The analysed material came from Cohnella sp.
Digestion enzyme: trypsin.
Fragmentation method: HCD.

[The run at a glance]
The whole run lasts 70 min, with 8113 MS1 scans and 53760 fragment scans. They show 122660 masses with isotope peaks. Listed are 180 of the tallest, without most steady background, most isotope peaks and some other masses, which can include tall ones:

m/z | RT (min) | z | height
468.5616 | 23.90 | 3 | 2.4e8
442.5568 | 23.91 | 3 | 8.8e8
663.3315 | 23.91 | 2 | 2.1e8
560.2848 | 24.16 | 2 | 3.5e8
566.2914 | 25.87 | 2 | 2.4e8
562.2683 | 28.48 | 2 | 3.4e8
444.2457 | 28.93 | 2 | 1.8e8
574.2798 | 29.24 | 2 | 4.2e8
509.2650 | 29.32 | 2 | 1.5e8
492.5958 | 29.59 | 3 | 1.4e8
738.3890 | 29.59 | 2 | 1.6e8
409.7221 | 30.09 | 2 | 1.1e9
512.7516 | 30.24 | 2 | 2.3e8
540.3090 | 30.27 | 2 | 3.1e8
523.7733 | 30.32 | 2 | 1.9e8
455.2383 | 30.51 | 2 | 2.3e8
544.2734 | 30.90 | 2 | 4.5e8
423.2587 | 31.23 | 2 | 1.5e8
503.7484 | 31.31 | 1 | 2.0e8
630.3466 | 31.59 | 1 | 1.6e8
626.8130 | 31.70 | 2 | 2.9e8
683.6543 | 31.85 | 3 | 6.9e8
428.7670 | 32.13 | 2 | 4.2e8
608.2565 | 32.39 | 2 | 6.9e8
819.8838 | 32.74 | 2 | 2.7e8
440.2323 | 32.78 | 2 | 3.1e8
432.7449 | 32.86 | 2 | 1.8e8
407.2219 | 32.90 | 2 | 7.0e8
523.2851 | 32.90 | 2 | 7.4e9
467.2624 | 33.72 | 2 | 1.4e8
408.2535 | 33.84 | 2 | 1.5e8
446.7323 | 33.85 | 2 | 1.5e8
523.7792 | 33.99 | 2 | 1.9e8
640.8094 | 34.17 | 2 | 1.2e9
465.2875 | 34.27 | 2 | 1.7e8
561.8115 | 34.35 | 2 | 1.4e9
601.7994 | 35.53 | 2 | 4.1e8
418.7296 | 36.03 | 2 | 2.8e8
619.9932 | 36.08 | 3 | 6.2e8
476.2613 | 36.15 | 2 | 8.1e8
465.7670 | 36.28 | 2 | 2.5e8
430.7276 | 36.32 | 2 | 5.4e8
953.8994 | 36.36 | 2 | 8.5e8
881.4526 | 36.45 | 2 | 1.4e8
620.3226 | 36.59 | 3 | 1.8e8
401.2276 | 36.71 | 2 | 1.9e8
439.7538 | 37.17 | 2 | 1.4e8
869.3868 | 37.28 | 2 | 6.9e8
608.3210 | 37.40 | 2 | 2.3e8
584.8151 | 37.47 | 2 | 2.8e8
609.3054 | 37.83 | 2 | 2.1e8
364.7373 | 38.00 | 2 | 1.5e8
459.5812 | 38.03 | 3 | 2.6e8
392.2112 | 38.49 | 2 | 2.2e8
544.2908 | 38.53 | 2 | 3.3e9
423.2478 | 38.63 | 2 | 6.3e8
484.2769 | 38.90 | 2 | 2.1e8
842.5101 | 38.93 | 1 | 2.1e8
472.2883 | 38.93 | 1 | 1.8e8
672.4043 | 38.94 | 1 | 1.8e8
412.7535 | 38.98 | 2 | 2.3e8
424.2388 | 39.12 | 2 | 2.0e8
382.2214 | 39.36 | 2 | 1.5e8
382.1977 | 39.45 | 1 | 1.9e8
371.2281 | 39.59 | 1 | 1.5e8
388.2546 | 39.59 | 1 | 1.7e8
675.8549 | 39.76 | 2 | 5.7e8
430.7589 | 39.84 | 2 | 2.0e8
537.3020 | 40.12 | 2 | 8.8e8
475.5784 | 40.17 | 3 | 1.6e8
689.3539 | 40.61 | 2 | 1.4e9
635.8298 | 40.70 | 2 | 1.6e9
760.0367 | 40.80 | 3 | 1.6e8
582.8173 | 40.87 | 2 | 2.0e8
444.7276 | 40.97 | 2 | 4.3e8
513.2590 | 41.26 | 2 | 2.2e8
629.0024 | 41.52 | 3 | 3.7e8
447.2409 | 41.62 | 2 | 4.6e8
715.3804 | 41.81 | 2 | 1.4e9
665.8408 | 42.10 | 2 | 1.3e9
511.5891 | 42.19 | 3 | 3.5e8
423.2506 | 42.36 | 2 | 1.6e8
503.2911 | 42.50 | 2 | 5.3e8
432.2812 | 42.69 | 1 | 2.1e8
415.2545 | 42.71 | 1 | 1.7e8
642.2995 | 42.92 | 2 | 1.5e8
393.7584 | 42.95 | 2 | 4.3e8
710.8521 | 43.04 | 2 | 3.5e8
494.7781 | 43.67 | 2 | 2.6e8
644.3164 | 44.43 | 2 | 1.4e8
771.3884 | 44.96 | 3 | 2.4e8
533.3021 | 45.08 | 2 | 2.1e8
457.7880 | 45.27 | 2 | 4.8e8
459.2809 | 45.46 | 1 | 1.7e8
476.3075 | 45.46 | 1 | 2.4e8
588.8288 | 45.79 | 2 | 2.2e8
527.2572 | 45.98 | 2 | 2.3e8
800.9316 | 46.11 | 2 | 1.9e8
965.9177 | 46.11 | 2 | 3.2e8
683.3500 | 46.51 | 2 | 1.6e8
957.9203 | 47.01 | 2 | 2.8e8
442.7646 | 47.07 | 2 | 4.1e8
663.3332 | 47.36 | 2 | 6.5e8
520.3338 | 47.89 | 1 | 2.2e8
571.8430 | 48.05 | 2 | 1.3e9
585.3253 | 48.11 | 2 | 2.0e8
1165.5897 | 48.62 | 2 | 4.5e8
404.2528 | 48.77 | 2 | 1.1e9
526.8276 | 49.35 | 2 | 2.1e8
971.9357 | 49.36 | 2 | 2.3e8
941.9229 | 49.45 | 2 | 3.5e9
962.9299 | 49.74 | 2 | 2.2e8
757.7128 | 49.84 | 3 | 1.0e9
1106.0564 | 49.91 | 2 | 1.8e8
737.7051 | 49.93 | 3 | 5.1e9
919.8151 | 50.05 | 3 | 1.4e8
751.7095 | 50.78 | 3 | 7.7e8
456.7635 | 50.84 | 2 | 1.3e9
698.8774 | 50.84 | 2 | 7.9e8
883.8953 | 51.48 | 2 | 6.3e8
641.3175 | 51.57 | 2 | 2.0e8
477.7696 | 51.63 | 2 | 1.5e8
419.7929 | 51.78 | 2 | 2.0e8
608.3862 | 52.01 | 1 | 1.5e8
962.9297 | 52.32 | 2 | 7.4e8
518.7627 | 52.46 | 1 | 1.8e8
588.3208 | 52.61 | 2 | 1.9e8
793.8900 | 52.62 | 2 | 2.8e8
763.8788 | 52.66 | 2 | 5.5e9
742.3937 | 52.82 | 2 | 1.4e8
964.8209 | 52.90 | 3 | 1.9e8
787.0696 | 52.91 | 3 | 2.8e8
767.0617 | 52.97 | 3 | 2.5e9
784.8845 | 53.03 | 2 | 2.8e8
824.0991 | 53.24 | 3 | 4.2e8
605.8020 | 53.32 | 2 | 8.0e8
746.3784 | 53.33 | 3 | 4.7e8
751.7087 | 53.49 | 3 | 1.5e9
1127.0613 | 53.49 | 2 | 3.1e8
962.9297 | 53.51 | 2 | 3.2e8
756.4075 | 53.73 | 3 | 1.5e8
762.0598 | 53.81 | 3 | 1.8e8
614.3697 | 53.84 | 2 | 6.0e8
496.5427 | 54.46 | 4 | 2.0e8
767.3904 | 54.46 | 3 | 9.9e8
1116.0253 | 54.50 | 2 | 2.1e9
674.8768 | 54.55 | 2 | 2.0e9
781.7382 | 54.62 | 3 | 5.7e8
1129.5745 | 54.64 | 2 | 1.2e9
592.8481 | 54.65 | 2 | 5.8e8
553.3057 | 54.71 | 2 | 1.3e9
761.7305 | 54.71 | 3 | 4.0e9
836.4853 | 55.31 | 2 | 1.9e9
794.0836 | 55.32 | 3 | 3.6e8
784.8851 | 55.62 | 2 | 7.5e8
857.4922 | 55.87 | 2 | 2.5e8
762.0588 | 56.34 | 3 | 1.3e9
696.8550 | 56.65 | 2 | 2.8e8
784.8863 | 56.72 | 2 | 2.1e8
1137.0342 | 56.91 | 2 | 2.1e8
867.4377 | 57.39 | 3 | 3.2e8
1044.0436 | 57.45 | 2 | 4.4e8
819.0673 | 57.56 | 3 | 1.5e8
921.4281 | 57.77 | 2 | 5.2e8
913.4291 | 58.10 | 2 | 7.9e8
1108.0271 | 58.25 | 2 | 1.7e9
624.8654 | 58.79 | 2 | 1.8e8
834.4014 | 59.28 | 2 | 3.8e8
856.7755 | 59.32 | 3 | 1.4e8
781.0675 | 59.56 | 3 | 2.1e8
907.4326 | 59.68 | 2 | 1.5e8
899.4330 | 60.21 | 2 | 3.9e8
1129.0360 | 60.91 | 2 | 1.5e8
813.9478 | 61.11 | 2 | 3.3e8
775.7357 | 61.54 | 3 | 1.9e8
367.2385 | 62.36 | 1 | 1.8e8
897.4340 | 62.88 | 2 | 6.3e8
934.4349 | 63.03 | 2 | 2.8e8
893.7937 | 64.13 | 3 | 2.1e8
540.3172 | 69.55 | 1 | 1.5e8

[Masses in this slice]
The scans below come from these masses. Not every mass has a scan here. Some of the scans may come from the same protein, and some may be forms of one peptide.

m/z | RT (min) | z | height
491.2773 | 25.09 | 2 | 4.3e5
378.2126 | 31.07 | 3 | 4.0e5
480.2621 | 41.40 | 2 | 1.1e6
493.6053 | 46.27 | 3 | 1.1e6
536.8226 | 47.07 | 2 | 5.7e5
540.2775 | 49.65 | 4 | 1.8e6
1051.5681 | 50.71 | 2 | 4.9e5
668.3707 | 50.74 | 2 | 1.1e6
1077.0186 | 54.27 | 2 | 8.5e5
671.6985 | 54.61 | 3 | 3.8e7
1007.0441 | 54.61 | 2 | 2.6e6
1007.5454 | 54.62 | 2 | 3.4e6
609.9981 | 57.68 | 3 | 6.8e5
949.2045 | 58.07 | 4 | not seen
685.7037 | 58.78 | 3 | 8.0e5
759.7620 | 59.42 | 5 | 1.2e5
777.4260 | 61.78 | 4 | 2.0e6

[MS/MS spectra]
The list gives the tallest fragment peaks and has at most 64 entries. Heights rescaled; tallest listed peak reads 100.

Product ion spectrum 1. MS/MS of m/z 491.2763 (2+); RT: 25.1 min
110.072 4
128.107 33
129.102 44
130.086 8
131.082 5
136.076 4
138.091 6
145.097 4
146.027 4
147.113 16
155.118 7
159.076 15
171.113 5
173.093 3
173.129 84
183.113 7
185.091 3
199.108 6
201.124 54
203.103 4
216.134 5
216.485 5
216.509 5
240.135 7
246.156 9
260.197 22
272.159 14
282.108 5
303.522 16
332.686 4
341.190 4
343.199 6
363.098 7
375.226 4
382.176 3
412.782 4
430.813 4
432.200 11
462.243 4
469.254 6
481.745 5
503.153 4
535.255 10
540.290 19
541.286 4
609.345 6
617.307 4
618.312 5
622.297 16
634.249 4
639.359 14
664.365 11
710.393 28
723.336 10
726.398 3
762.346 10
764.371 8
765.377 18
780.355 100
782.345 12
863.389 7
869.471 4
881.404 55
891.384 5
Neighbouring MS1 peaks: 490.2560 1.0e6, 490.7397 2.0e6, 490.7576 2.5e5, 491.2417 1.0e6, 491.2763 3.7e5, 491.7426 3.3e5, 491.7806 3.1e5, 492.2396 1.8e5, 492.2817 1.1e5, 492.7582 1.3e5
Fragment annotation: 147.113 [y(1) +K] | 341.190 [y(3) +HG] | 469.254 [y(5) +GA] | 540.290 [y(6) +A] | 639.359 [y(7) +V] | 710.393 [y(8) +A] | 159.076 [b(2) +TG] | 272.159 [b(3) +I] | 343.199 [b(4) +A] | 129.102 [y(1)-18] | 130.086 [y(1)-17] | 131.082 [a(2)] | 110.072 [Imm-H]
Hits:
* TGIAVAGAHGK: 99%
Source protein: UDP-N-acetylmuramate--L-alanine ligase (murC, A0ABT6TDF5, Cohnella hashimotonis)

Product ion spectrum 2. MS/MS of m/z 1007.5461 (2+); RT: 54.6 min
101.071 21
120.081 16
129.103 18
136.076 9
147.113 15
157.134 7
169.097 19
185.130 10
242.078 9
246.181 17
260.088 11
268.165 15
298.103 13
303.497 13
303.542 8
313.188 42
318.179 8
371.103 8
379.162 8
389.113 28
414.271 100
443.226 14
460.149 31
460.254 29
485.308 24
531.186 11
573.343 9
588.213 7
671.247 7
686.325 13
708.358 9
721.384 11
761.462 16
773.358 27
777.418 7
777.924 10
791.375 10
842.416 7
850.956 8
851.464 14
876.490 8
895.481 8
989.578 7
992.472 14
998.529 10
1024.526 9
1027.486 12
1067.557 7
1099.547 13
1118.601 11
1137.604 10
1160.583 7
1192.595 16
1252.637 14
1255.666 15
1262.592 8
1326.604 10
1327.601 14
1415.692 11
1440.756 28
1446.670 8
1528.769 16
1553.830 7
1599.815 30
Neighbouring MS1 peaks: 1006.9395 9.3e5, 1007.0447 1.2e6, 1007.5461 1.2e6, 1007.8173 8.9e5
Fragment annotation: 147.113 [y(1) +K] | 246.181 [y(2) +V] | 414.271 [y(4) +PA] | 485.308 [y(5) +A] | 761.462 [y(7) +YL] | 876.490 [y(8) +D] | 989.578 [y(9) +I] | 1118.601 [y(10) +E] | 1255.666 [y(11) +H] | 1440.756 [y(13) +GQ] | 1553.830 [y(14) +I] | 777.418 [y(14)^2] | 850.956 [y(15)^2 +F] | 185.130 [b(2) +AL] | 313.188 [b(3) +Q] | 460.254 [b(4) +F] | 573.343 [b(5) +I] | 895.481 [b(8) +GQH] | 1024.526 [b(9) +E] | 1137.604 [b(10) +I] | 1252.637 [b(11) +D] | 1415.692 [b(12) +Y] | 708.358 [b(12)^2] | 1528.769 [b(13) +L] | 1599.815 [b(14) +A] | 129.103 [y(1)-18] | 443.226 [b(4)-17] | 157.134 [a(2)] | 998.529 [prec-17^2] | 169.097 [int(AP)] | 268.165 [int(PAV)] | 318.179 [int(FIG)] | 101.071 [Imm-Q] | 120.081 [Imm-F] | 136.076 [Imm-Y] | 777.924 [y(14)^2 13C] | 851.464 [y(15)^2 13C]
Hits:
* ALQFIGQHEIDYLAPAVK picked at isotope +1: 99%
Source protein: Glucose-6-phosphate isomerase (pgi, A0ABT6TK46, Cohnella hashimotonis)

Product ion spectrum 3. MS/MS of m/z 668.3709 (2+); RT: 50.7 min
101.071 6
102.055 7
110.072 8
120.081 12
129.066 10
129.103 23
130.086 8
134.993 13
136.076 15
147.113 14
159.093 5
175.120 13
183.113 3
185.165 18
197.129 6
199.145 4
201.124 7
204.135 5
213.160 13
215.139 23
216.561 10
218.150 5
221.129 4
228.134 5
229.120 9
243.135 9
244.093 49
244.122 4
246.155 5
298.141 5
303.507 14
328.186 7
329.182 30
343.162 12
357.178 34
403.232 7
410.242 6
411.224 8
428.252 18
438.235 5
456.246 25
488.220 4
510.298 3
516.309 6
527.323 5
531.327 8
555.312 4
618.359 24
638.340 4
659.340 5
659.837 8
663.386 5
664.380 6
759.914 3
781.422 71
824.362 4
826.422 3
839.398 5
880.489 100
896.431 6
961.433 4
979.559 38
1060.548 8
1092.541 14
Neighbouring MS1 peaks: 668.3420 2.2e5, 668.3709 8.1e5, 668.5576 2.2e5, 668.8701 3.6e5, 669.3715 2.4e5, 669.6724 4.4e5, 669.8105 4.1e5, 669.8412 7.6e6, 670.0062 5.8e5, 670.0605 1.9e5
Fragment annotation: 175.120 [y(1) +R] | 246.155 [y(2) +A] | 531.327 [y(5) +TAL] | 618.359 [y(6) +S] | 781.422 [y(7) +Y] | 880.489 [y(8) +V] | 979.559 [y(9) +V] | 129.066 [b(2) +GA] | 244.093 [b(3) +N(deam)] | 357.178 [b(4) +L] | 456.246 [b(5) +V] | 555.312 [b(6) +V] | 438.235 [b(5)-18] | 101.071 [a(2)] | 329.182 [a(4)] | 428.252 [a(5)] | 527.323 [a(6)] | 185.165 [int(LV-28)] | 199.145 [int(VV)] | 201.124 [int(N(deam)L-28)] | 213.160 [int(LV)] | 229.120 [int(N(deam)L)] | 328.186 [int(N(deam)LV)] | 136.076 [Imm-Y]
Hits:
* GAN(deam)LVVYSTALAR: 99%
Source protein: UDP-N-acetylmuramate--L-alanine ligase (murC, A0ABT6TDF5, Cohnella hashimotonis)

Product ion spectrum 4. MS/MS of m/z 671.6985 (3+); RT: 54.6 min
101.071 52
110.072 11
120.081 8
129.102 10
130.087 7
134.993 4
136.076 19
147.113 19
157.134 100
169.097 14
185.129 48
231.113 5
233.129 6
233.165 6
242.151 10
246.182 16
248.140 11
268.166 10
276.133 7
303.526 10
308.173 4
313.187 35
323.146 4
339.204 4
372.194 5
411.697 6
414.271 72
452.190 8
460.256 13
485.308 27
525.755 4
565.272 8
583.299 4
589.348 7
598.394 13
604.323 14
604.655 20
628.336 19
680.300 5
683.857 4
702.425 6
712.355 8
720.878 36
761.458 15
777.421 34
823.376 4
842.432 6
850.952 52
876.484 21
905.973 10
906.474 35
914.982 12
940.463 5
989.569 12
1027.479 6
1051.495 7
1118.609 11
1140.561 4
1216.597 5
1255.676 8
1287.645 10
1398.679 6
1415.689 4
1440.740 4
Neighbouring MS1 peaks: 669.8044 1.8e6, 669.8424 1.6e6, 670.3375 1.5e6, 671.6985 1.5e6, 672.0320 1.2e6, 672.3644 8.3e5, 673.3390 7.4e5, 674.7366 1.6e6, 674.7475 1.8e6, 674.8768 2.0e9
Fragment annotation: 147.113 [y(1) +K] | 246.182 [y(2) +V] | 414.271 [y(4) +PA] | 485.308 [y(5) +A] | 598.394 [y(6) +L] | 761.458 [y(7) +Y] | 876.484 [y(8) +D] | 989.569 [y(9) +I] | 1118.609 [y(10) +E] | 1255.676 [y(11) +H] | 628.336 [y(11)^2] | 1440.740 [y(13) +GQ] | 720.878 [y(13)^2] | 777.421 [y(14)^2 +I] | 850.952 [y(15)^2 +F] | 914.982 [y(16)^2 +Q] | 185.129 [b(2) +AL] | 313.187 [b(3) +Q] | 460.256 [b(4) +F] | 1415.689 [b(12)] | 129.102 [y(1)-18] | 130.087 [y(1)-17] | 683.857 [y(12)-17^2] | 905.973 [y(16)-18^2] | 906.474 [y(16)-17^2] | 1398.679 [b(12)-17] | 157.134 [a(2)] | 169.097 [int(AP)] | 242.151 [int(LQ)] | 248.140 [int(QF-28)] | 268.166 [int(PAV)] | 276.133 [int(QF)] | 323.146 [int(GQH)] | 339.204 [int(APAV)] | 452.190 [int(GQHE)] | 101.071 [Imm-Q] | 110.072 [Imm-H] | 120.081 [Imm-F] | 136.076 [Imm-Y]
Hits:
* ALQFIGQHEIDYLAPAVK: 99%
Source protein: Glucose-6-phosphate isomerase (pgi, A0ABT6TK46, Cohnella hashimotonis)

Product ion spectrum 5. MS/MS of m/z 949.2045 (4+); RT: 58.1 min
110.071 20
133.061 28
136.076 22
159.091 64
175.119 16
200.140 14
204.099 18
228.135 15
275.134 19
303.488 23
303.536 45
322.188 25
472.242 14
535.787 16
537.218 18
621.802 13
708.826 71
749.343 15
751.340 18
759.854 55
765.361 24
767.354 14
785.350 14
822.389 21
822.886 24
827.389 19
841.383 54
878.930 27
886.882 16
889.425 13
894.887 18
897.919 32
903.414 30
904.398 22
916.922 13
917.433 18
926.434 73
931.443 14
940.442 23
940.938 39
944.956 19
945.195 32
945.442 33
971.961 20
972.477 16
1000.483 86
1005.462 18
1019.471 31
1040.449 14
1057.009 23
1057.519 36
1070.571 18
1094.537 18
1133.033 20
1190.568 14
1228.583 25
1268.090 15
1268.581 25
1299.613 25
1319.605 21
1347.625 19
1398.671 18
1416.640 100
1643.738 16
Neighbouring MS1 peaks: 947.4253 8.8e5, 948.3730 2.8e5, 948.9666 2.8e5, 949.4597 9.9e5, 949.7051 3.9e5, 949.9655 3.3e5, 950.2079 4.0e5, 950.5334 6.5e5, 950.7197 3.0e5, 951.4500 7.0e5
Fragment annotation: 175.119 [y(1) +R] | 1319.605 [y(10)] | 1416.640 [y(11) +P] | 708.826 [y(11)^2] | 765.361 [y(12)^2 +L] | 1643.738 [y(13) +N] | 822.389 [y(13)^2] | 878.930 [y(14)^2 +I] | 971.961 [y(15)^2 +W] | 1057.009 [y(17)^2 +LG] | 1268.090 [y(21)^2] | 322.188 [b(3) +LAH] | 472.242 [b(8)^2] | 1000.483 [b(9) +G] | 759.854 [b(15)^2] | 841.383 [b(16)^2 +Y] | 897.919 [b(17)^2 +L] | 926.434 [b(18)^2 +G] | 1019.471 [b(19)^2 +W] | 1133.033 [b(21)^2 +IN] | 1040.449 [y(8)-17] | 621.802 [b(12)-17^2] | 1299.613 [b(13)-17] | 751.340 [b(15)-17^2] | 889.425 [b(17)-17^2] | 917.433 [b(18)-18^2] | 944.956 [prec-17^4] | 200.140 [int(IN-28)] | 228.135 [int(IN)] | 110.071 [Imm-H] | 136.076 [Imm-Y] | 159.091 [Imm-W] | 822.886 [y(13)^2 13C] | 1057.519 [y(17)^2 13C] | 1268.581 [y(21)^2 13C]
Hits:
* LAHEQLHNGTGTGSDYLGWINLPFDYDKEEFAR: 90%
Source protein: Glucose-6-phosphate isomerase (pgi, A0ABT6TK46, Cohnella hashimotonis)

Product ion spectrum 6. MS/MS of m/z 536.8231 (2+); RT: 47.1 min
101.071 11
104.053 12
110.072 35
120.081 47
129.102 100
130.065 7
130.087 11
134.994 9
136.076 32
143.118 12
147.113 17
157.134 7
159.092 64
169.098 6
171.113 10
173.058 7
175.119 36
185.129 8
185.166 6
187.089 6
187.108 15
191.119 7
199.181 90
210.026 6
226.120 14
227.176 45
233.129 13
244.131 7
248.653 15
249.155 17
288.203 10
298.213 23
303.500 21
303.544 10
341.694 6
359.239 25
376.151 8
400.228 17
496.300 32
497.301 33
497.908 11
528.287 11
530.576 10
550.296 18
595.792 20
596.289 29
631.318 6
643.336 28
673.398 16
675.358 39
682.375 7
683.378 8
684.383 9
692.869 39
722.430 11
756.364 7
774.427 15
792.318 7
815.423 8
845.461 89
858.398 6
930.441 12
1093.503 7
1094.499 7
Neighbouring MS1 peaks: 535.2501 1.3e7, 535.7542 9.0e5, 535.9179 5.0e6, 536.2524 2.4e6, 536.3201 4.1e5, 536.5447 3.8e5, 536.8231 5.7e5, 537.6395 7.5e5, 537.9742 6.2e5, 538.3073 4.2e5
Fragment annotation: 175.119 [y(1) +R] | 400.228 [y(3) +PQ] | 528.287 [y(4) +Q] | 675.358 [y(5) +F] | 774.427 [y(6) +V] | 845.461 [y(7) +A] | 227.176 [b(2) +IL] | 298.213 [b(3) +A] | 199.181 [a(2)] | 101.071 [Imm-Q] | 120.081 [Imm-F]
Hits:
* ILAVFQPQR picked at isotope +1: 80%
* IIAVFQPQR picked at isotope +1: 20%
Source protein: UDP-N-acetylmuramate--L-alanine ligase (murC, A0ABT6TDF5, Cohnella hashimotonis)

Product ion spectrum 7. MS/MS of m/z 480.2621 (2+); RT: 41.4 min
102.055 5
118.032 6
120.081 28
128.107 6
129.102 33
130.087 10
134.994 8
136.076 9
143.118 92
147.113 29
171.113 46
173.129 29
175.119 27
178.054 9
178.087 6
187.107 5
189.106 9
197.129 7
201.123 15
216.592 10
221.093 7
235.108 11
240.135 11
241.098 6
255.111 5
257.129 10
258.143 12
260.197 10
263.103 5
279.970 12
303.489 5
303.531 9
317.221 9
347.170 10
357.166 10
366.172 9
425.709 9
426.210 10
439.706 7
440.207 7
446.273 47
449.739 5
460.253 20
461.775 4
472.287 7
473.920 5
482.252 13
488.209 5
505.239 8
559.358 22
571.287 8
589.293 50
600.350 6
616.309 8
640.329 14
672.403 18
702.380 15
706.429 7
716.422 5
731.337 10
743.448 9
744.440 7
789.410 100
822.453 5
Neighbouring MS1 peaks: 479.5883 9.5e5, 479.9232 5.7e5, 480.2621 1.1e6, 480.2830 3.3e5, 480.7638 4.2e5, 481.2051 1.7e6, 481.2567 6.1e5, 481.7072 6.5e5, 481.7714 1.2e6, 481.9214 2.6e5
Fragment annotation: 175.119 [y(1) +R] | 347.170 [y(3) +GD] | 460.253 [y(4) +L] | 589.293 [y(5) +E] | 702.380 [y(6) +I] | 789.410 [y(7) +S] | 171.113 [b(2) +AV] | 258.143 [b(3) +S] | 571.287 [y(5)-18] | 240.135 [b(3)-18] | 143.118 [a(2)] | 173.129 [int(SI-28)] | 187.107 [int(VS)] | 201.123 [int(SI)] | 102.055 [Imm-E]
Hits:
* AVSIELGDR: 99%
Source protein: UDP-N-acetylmuramate--L-alanine ligase (murC, A0ABT6TDF5, Cohnella hashimotonis)
Another precursor seems to contribute: DRSEKDFLGTIR [z=3] - 446.273 [y(4)] | 488.209 [b(4)] | 559.358 [y(5)] | 616.309 [b(5)] | 706.429 [y(6)] | 731.337 [b(6)]

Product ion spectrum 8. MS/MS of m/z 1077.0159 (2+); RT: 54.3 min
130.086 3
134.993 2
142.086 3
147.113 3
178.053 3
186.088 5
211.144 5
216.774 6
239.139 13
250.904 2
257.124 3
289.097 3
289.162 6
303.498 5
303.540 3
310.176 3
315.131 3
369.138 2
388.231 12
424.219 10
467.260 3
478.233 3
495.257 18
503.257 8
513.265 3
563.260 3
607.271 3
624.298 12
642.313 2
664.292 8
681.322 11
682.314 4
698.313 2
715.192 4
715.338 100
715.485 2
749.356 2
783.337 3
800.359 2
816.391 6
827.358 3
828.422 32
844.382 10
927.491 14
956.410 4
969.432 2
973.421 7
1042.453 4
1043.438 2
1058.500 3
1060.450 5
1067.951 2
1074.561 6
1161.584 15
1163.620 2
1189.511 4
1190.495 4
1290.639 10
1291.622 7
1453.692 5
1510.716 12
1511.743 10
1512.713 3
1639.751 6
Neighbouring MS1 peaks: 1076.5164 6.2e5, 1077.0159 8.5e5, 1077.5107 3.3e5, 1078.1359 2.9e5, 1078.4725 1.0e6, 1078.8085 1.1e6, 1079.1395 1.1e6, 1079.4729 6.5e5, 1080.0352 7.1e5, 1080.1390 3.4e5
Fragment annotation: 289.162 [y(3) +GGR] | 388.231 [y(4) +V] | 503.257 [y(5) +D] | 715.338 [y(7) +PD] | 828.422 [y(8) +I] | 927.491 [y(9) +V] | 1074.561 [y(10) +F] | 1161.584 [y(11) +S] | 1290.639 [y(12) +E] | 1453.692 [y(13) +Y] | 1510.716 [y(14) +G] | 1639.751 [y(15) +E] | 698.313 [y(7)-17] | 211.144 [int(IP)]
Hits:
* VLATEEGYESFVIPDDVGGR: 90%
Source protein: a variant or close relative of Glucose-6-phosphate isomerase (pgi, A0ABT6TK46, Cohnella hashimotonis)

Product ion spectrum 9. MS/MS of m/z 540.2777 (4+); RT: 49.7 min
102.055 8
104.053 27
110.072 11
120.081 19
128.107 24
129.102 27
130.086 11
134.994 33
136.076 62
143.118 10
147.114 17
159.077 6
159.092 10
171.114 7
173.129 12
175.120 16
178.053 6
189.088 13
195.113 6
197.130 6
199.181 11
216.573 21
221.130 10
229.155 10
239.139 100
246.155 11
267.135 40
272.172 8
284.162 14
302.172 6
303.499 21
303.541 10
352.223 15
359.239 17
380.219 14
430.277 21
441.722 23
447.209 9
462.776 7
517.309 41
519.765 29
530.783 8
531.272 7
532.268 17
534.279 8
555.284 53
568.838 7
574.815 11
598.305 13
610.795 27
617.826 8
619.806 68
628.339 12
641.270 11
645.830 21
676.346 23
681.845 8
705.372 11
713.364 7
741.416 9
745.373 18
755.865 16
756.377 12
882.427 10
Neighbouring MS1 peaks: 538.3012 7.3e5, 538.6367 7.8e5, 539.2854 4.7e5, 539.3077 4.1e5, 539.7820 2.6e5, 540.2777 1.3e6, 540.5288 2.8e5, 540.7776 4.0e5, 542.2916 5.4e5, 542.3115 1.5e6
Fragment annotation: 175.120 [y(1) +R] | 246.155 [y(2) +A] | 359.239 [y(3) +I] | 430.277 [y(4) +A] | 517.309 [y(5) +S] | 705.372 [y(7) +GM] | 447.209 [b(8)^2] | 532.268 [b(10)^2 +IG] | 645.830 [b(13)^2 +IGG] | 755.865 [b(15)^2 +YG] | 102.055 [Imm-E] | 104.053 [Imm-M] | 110.072 [Imm-H] | 120.081 [Imm-F] | 136.076 [Imm-Y]
Hits:
* ATAEHVHFIGIGGYGMSAIAR: 99%
Source protein: UDP-N-acetylmuramate--L-alanine ligase (murC, A0ABT6TDF5, Cohnella hashimotonis)

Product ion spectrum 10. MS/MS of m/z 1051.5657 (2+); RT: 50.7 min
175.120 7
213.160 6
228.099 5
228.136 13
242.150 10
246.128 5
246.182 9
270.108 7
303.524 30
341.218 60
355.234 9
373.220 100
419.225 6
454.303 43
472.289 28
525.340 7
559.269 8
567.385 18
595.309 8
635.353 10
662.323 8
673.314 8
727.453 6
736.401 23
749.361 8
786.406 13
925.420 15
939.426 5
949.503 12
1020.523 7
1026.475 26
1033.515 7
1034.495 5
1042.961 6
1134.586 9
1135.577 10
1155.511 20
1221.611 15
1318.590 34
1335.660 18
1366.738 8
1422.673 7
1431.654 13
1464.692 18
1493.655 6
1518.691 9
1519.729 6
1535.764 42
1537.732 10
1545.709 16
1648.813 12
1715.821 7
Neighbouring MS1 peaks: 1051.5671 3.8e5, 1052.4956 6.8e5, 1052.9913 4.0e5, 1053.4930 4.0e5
Fragment annotation: none made
Hits: unassigned

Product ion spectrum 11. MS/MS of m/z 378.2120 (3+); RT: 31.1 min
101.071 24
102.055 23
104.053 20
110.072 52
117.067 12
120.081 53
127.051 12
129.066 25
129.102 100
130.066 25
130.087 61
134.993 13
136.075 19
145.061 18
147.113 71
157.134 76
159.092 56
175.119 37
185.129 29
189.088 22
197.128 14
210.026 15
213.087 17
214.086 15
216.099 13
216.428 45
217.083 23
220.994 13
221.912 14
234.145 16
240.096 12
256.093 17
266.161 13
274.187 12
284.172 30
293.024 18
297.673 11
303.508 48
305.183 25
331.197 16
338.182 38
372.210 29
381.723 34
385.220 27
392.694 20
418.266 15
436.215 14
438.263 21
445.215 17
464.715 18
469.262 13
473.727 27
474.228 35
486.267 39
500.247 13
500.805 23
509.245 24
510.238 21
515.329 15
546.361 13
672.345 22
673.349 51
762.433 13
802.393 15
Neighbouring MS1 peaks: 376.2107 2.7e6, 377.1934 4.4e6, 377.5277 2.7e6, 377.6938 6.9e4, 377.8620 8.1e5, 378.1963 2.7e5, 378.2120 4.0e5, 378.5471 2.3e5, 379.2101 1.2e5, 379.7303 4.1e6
Fragment annotation: 147.113 [y(1) +K] | 234.145 [y(2) +S] | 305.183 [y(3) +A] | 418.266 [y(4) +L] | 546.361 [y(5) +K] | 331.197 [y(6)^2 +D] | 762.433 [y(7) +T] | 381.723 [y(7)^2] | 438.263 [y(8)^2 +L] | 129.102 [y(1)-18] | 130.087 [y(1)-17] | 240.096 [b(2)-18] | 101.071 [a(1)] | 372.210 [prec-18^3] | 102.055 [Imm-E]
Hits:
* QELTDKLASK: 99%
Source protein: UDP-N-acetylmuramate--L-alanine ligase (murC, A0ABT6TDF5, Cohnella hashimotonis)

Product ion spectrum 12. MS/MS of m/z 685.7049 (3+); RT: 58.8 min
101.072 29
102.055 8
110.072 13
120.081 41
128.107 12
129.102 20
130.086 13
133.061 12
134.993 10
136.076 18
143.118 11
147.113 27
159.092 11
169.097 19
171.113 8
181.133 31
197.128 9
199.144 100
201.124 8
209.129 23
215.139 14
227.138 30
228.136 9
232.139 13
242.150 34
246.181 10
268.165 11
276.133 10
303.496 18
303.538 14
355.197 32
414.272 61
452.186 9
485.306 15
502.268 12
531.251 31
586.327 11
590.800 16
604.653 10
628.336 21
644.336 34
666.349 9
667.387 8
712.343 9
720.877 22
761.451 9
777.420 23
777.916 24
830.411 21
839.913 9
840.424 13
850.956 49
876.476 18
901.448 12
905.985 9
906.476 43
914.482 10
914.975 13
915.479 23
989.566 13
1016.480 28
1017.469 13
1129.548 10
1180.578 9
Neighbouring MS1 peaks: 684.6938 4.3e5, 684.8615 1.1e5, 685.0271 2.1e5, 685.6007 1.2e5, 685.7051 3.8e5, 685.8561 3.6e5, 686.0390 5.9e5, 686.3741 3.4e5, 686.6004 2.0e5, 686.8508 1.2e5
Relative to scan 4, the neutral mass is about 42.02 Da heavier. The peaks in common include scan 4's y(7), y(8), y(9), y(11)^2, y(13)^2, y(14)^2, y(15)^2 and y(16)^2. Moved by the same mass: that scan's b(3) to 355.197, b(4) to 502.268.
Fragment annotation: 147.113 [y(1) +K] | 246.181 [y(2) +V] | 414.272 [y(4) +PA] | 485.306 [y(5) +A] | 761.451 [y(7) +YL] | 876.476 [y(8) +D] | 989.566 [y(9) +I] | 628.336 [y(11)^2 +HE] | 720.877 [y(13)^2 +GQ] | 777.420 [y(14)^2 +I] | 850.956 [y(15)^2 +F] | 914.975 [y(16)^2 +Q] | 227.138 [b(2) +(ac)-AL] | 355.197 [b(3) +Q] | 502.268 [b(4) +F] | 129.102 [y(1)-18] | 130.086 [y(1)-17] | 905.985 [y(16)-18^2] | 906.476 [y(16)-17^2] | 209.129 [b(2)-18] | 199.144 [a(2)] | 143.118 [int(IG-28)] | 169.097 [int(AP)] | 171.113 [int(IG)] | 242.150 [int(LQ)] | 268.165 [int(PAV)] | 276.133 [int(QF)] | 452.186 [int(GQHE)] | 101.072 [Imm-Q] | 102.055 [Imm-E] | 110.072 [Imm-H] | 120.081 [Imm-F] | 136.076 [Imm-Y] | 777.916 [y(14)^2 13C] | 915.479 [y(16)^2 13C]
Hits:
* (ac)-ALQFIGQHEIDYLAPAVK: 85%
Source protein: Glucose-6-phosphate isomerase (pgi, A0ABT6TK46, Cohnella hashimotonis)

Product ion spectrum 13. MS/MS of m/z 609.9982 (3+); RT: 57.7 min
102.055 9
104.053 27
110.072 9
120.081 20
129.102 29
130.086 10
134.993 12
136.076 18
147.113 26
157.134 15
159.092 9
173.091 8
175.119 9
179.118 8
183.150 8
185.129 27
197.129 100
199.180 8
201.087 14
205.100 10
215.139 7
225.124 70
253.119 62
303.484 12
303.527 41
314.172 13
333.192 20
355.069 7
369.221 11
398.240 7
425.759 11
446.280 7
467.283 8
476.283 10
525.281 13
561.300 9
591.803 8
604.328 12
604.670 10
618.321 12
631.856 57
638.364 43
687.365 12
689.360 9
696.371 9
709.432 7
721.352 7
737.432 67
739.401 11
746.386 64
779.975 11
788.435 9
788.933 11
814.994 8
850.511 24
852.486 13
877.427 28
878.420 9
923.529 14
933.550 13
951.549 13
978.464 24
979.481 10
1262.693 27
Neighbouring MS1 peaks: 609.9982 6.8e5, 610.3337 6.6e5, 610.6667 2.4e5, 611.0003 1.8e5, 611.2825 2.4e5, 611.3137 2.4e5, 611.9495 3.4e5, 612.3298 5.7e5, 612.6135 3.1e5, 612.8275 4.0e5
Fragment annotation: 147.113 [y(1) +K] | 333.192 [y(2) +W] | 446.280 [y(3) +I] | 561.300 [y(4) +D] | 618.321 [y(5) +G] | 689.360 [y(6) +A] | 746.386 [y(7) +G] | 877.427 [y(8) +M] | 978.464 [y(9) +T] | 737.432 [b(7)] | 369.221 [b(7)^2] | 850.511 [b(8) +L] | 425.759 [b(8)^2] | 951.549 [b(9) +T] | 476.283 [b(9)^2] | 129.102 [y(1)-18] | 130.086 [y(1)-17] | 933.550 [b(9)-18] | 467.283 [b(9)-18^2] | 739.401 [b(15)-18^2] | 709.432 [a(7)] | 604.328 [prec-17^3] | 104.053 [Imm-M] | 159.092 [Imm-W]
Hits:
* (fo)-VKPGDLVLTMGAGDIWK: 60%
Source protein: UDP-N-acetylmuramate--L-alanine ligase (murC, A0ABT6TDF5, Cohnella hashimotonis), if the peptide is right

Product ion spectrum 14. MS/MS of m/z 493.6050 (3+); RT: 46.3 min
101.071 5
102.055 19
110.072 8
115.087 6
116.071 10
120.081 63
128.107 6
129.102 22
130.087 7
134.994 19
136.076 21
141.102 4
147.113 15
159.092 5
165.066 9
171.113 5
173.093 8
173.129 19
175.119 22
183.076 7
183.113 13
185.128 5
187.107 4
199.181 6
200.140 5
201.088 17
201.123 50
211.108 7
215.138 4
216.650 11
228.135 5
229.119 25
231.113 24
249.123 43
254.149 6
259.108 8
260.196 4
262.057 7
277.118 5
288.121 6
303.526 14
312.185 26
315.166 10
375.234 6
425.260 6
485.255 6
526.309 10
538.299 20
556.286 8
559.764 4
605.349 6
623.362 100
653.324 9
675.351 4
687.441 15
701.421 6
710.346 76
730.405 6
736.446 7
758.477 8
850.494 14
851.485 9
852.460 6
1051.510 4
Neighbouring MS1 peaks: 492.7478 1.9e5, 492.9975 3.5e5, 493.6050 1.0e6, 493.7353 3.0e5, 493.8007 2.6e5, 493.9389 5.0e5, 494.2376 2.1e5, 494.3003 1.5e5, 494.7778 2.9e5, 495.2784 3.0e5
Fragment annotation: 175.119 [y(1) +R] | 425.260 [y(3) +LH] | 526.309 [y(4) +T] | 623.362 [y(5) +P] | 312.185 [y(5)^2] | 736.446 [y(6) +I] | 850.494 [y(7) +N] | 229.119 [b(2) +VE] | 605.349 [y(5)-18] | 211.108 [b(2)-18] | 201.123 [a(2)] | 288.121 [int(AES)] | 315.166 [int(SLN)] | 102.055 [Imm-E] | 110.072 [Imm-H]
Hits:
* VEAESLNIPTLHR: 99%
Source protein: UDP-N-acetylmuramate--L-alanine ligase (murC, A0ABT6TDF5, Cohnella hashimotonis)

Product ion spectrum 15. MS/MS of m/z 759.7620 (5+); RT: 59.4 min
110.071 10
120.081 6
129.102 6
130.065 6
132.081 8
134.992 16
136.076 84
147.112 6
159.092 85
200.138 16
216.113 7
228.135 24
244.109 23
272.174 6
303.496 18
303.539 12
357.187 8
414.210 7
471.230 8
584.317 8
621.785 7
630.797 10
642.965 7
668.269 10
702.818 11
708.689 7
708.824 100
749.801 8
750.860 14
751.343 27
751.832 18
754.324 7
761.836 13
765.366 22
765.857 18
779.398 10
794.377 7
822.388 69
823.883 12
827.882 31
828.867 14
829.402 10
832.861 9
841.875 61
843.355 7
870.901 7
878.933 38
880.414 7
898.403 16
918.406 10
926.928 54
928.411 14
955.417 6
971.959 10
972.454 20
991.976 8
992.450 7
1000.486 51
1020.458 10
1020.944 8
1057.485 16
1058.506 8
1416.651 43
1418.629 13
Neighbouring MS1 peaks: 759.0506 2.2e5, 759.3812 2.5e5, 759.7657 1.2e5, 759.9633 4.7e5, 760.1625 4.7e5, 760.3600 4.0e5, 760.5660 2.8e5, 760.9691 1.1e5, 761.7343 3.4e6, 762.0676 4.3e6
Compared with scan 5, the neutral mass is about 0.98 Da heavier. Recurring here: that scan's y(11), y(11)^2, y(12)^2, y(13)^2, y(14)^2 and y(15)^2. Shifted by that mass, divided by the ion's charge: that scan's b(16)^2 to 841.875, b(17)^2 to 898.403, b(18)^2 to 926.928.
Fragment annotation: 779.398 [y(6)] | 1057.485 [y(8) +YD] | 1416.651 [y(11) +PFD] | 708.824 [y(11)^2] | 765.366 [y(12)^2 +L] | 822.388 [y(13)^2 +N] | 878.933 [y(14)^2 +I] | 971.959 [y(15)^2 +W] | 1000.486 [y(16)^2 +G] | 630.797 [b(12)^2] | 702.818 [b(14)^2 +GS] | 841.875 [b(16)^2 +DY] | 898.403 [b(17)^2 +L] | 926.928 [b(18)^2 +G] | 991.976 [y(16)-17^2] | 621.785 [b(12)-18^2] | 751.343 [b(15)-18^2] | 751.832 [b(15)-17^2] | 832.861 [b(16)-18^2] | 918.406 [b(18)-17^2] | 200.138 [int(IN-28)] | 216.113 [int(GW-28)] | 228.135 [int(IN)] | 244.109 [int(GW)] | 414.210 [int(WIN)] | 471.230 [int(GWIN)] | 110.071 [Imm-H] | 120.081 [Imm-F] | 136.076 [Imm-Y] | 159.092 [Imm-W] | 972.454 [y(15)^2 13C]
Hits:
* LAHEQLHN(deam)GTGTGSDYLGWINLPFDYDKEEFAR: 80%
* LAHEQ(deam)LHNGTGTGSDYLGWINLPFDYDKEEFAR: 10%
Source protein: Glucose-6-phosphate isomerase (pgi, A0ABT6TK46, Cohnella hashimotonis)

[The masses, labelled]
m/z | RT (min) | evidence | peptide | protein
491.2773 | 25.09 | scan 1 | TGIAVAGAHGK | murC
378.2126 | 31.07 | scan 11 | QELTDKLASK | murC
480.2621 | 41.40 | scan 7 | AVSIELGDR | murC
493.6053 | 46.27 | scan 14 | VEAESLNIPTLHR | murC
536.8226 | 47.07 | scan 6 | ILAVFQPQR picked at isotope +1 (I or L uncertain) | murC
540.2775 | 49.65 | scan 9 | ATAEHVHFIGIGGYGMSAIAR | murC
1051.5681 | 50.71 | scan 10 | unknown | -
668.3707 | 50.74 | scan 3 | GAN(deam)LVVYSTALAR | murC
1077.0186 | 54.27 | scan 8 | VLATEEGYESFVIPDDVGGR | a variant or close relative of pgi
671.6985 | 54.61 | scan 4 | ALQFIGQHEIDYLAPAVK | pgi
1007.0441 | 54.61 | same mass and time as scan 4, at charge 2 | ALQFIGQHEIDYLAPAVK | pgi
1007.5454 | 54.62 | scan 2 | ALQFIGQHEIDYLAPAVK picked at isotope +1 | pgi
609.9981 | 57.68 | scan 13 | (fo)-VKPGDLVLTMGAGDIWK (uncertain) | murC, if the peptide is right
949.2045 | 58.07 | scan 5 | LAHEQLHNGTGTGSDYLGWINLPFDYDKEEFAR | pgi
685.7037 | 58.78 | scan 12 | (ac)-ALQFIGQHEIDYLAPAVK | pgi
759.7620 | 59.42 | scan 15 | LAHEQLHN(deam)GTGTGSDYLGWINLPFDYDKEEFAR (site uncertain) | pgi
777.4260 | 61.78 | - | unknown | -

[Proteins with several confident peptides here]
- Scans 1, 3, 6, 7, 9, 11 and 14: 7 peptides of UDP-N-acetylmuramate--L-alanine ligase (murC, A0ABT6TDF5, Cohnella hashimotonis). These scans cover residues 2-22, 39-48, 63-75, 81-93, 105-115, 246-254 and 350-358 of its 462 residues. Scan 13 may belong here too.
- Scans 2, 4, 5, 8, 12 and 15: 3 peptides of Glucose-6-phosphate isomerase (pgi, A0ABT6TK46, Cohnella hashimotonis) or of its close relatives.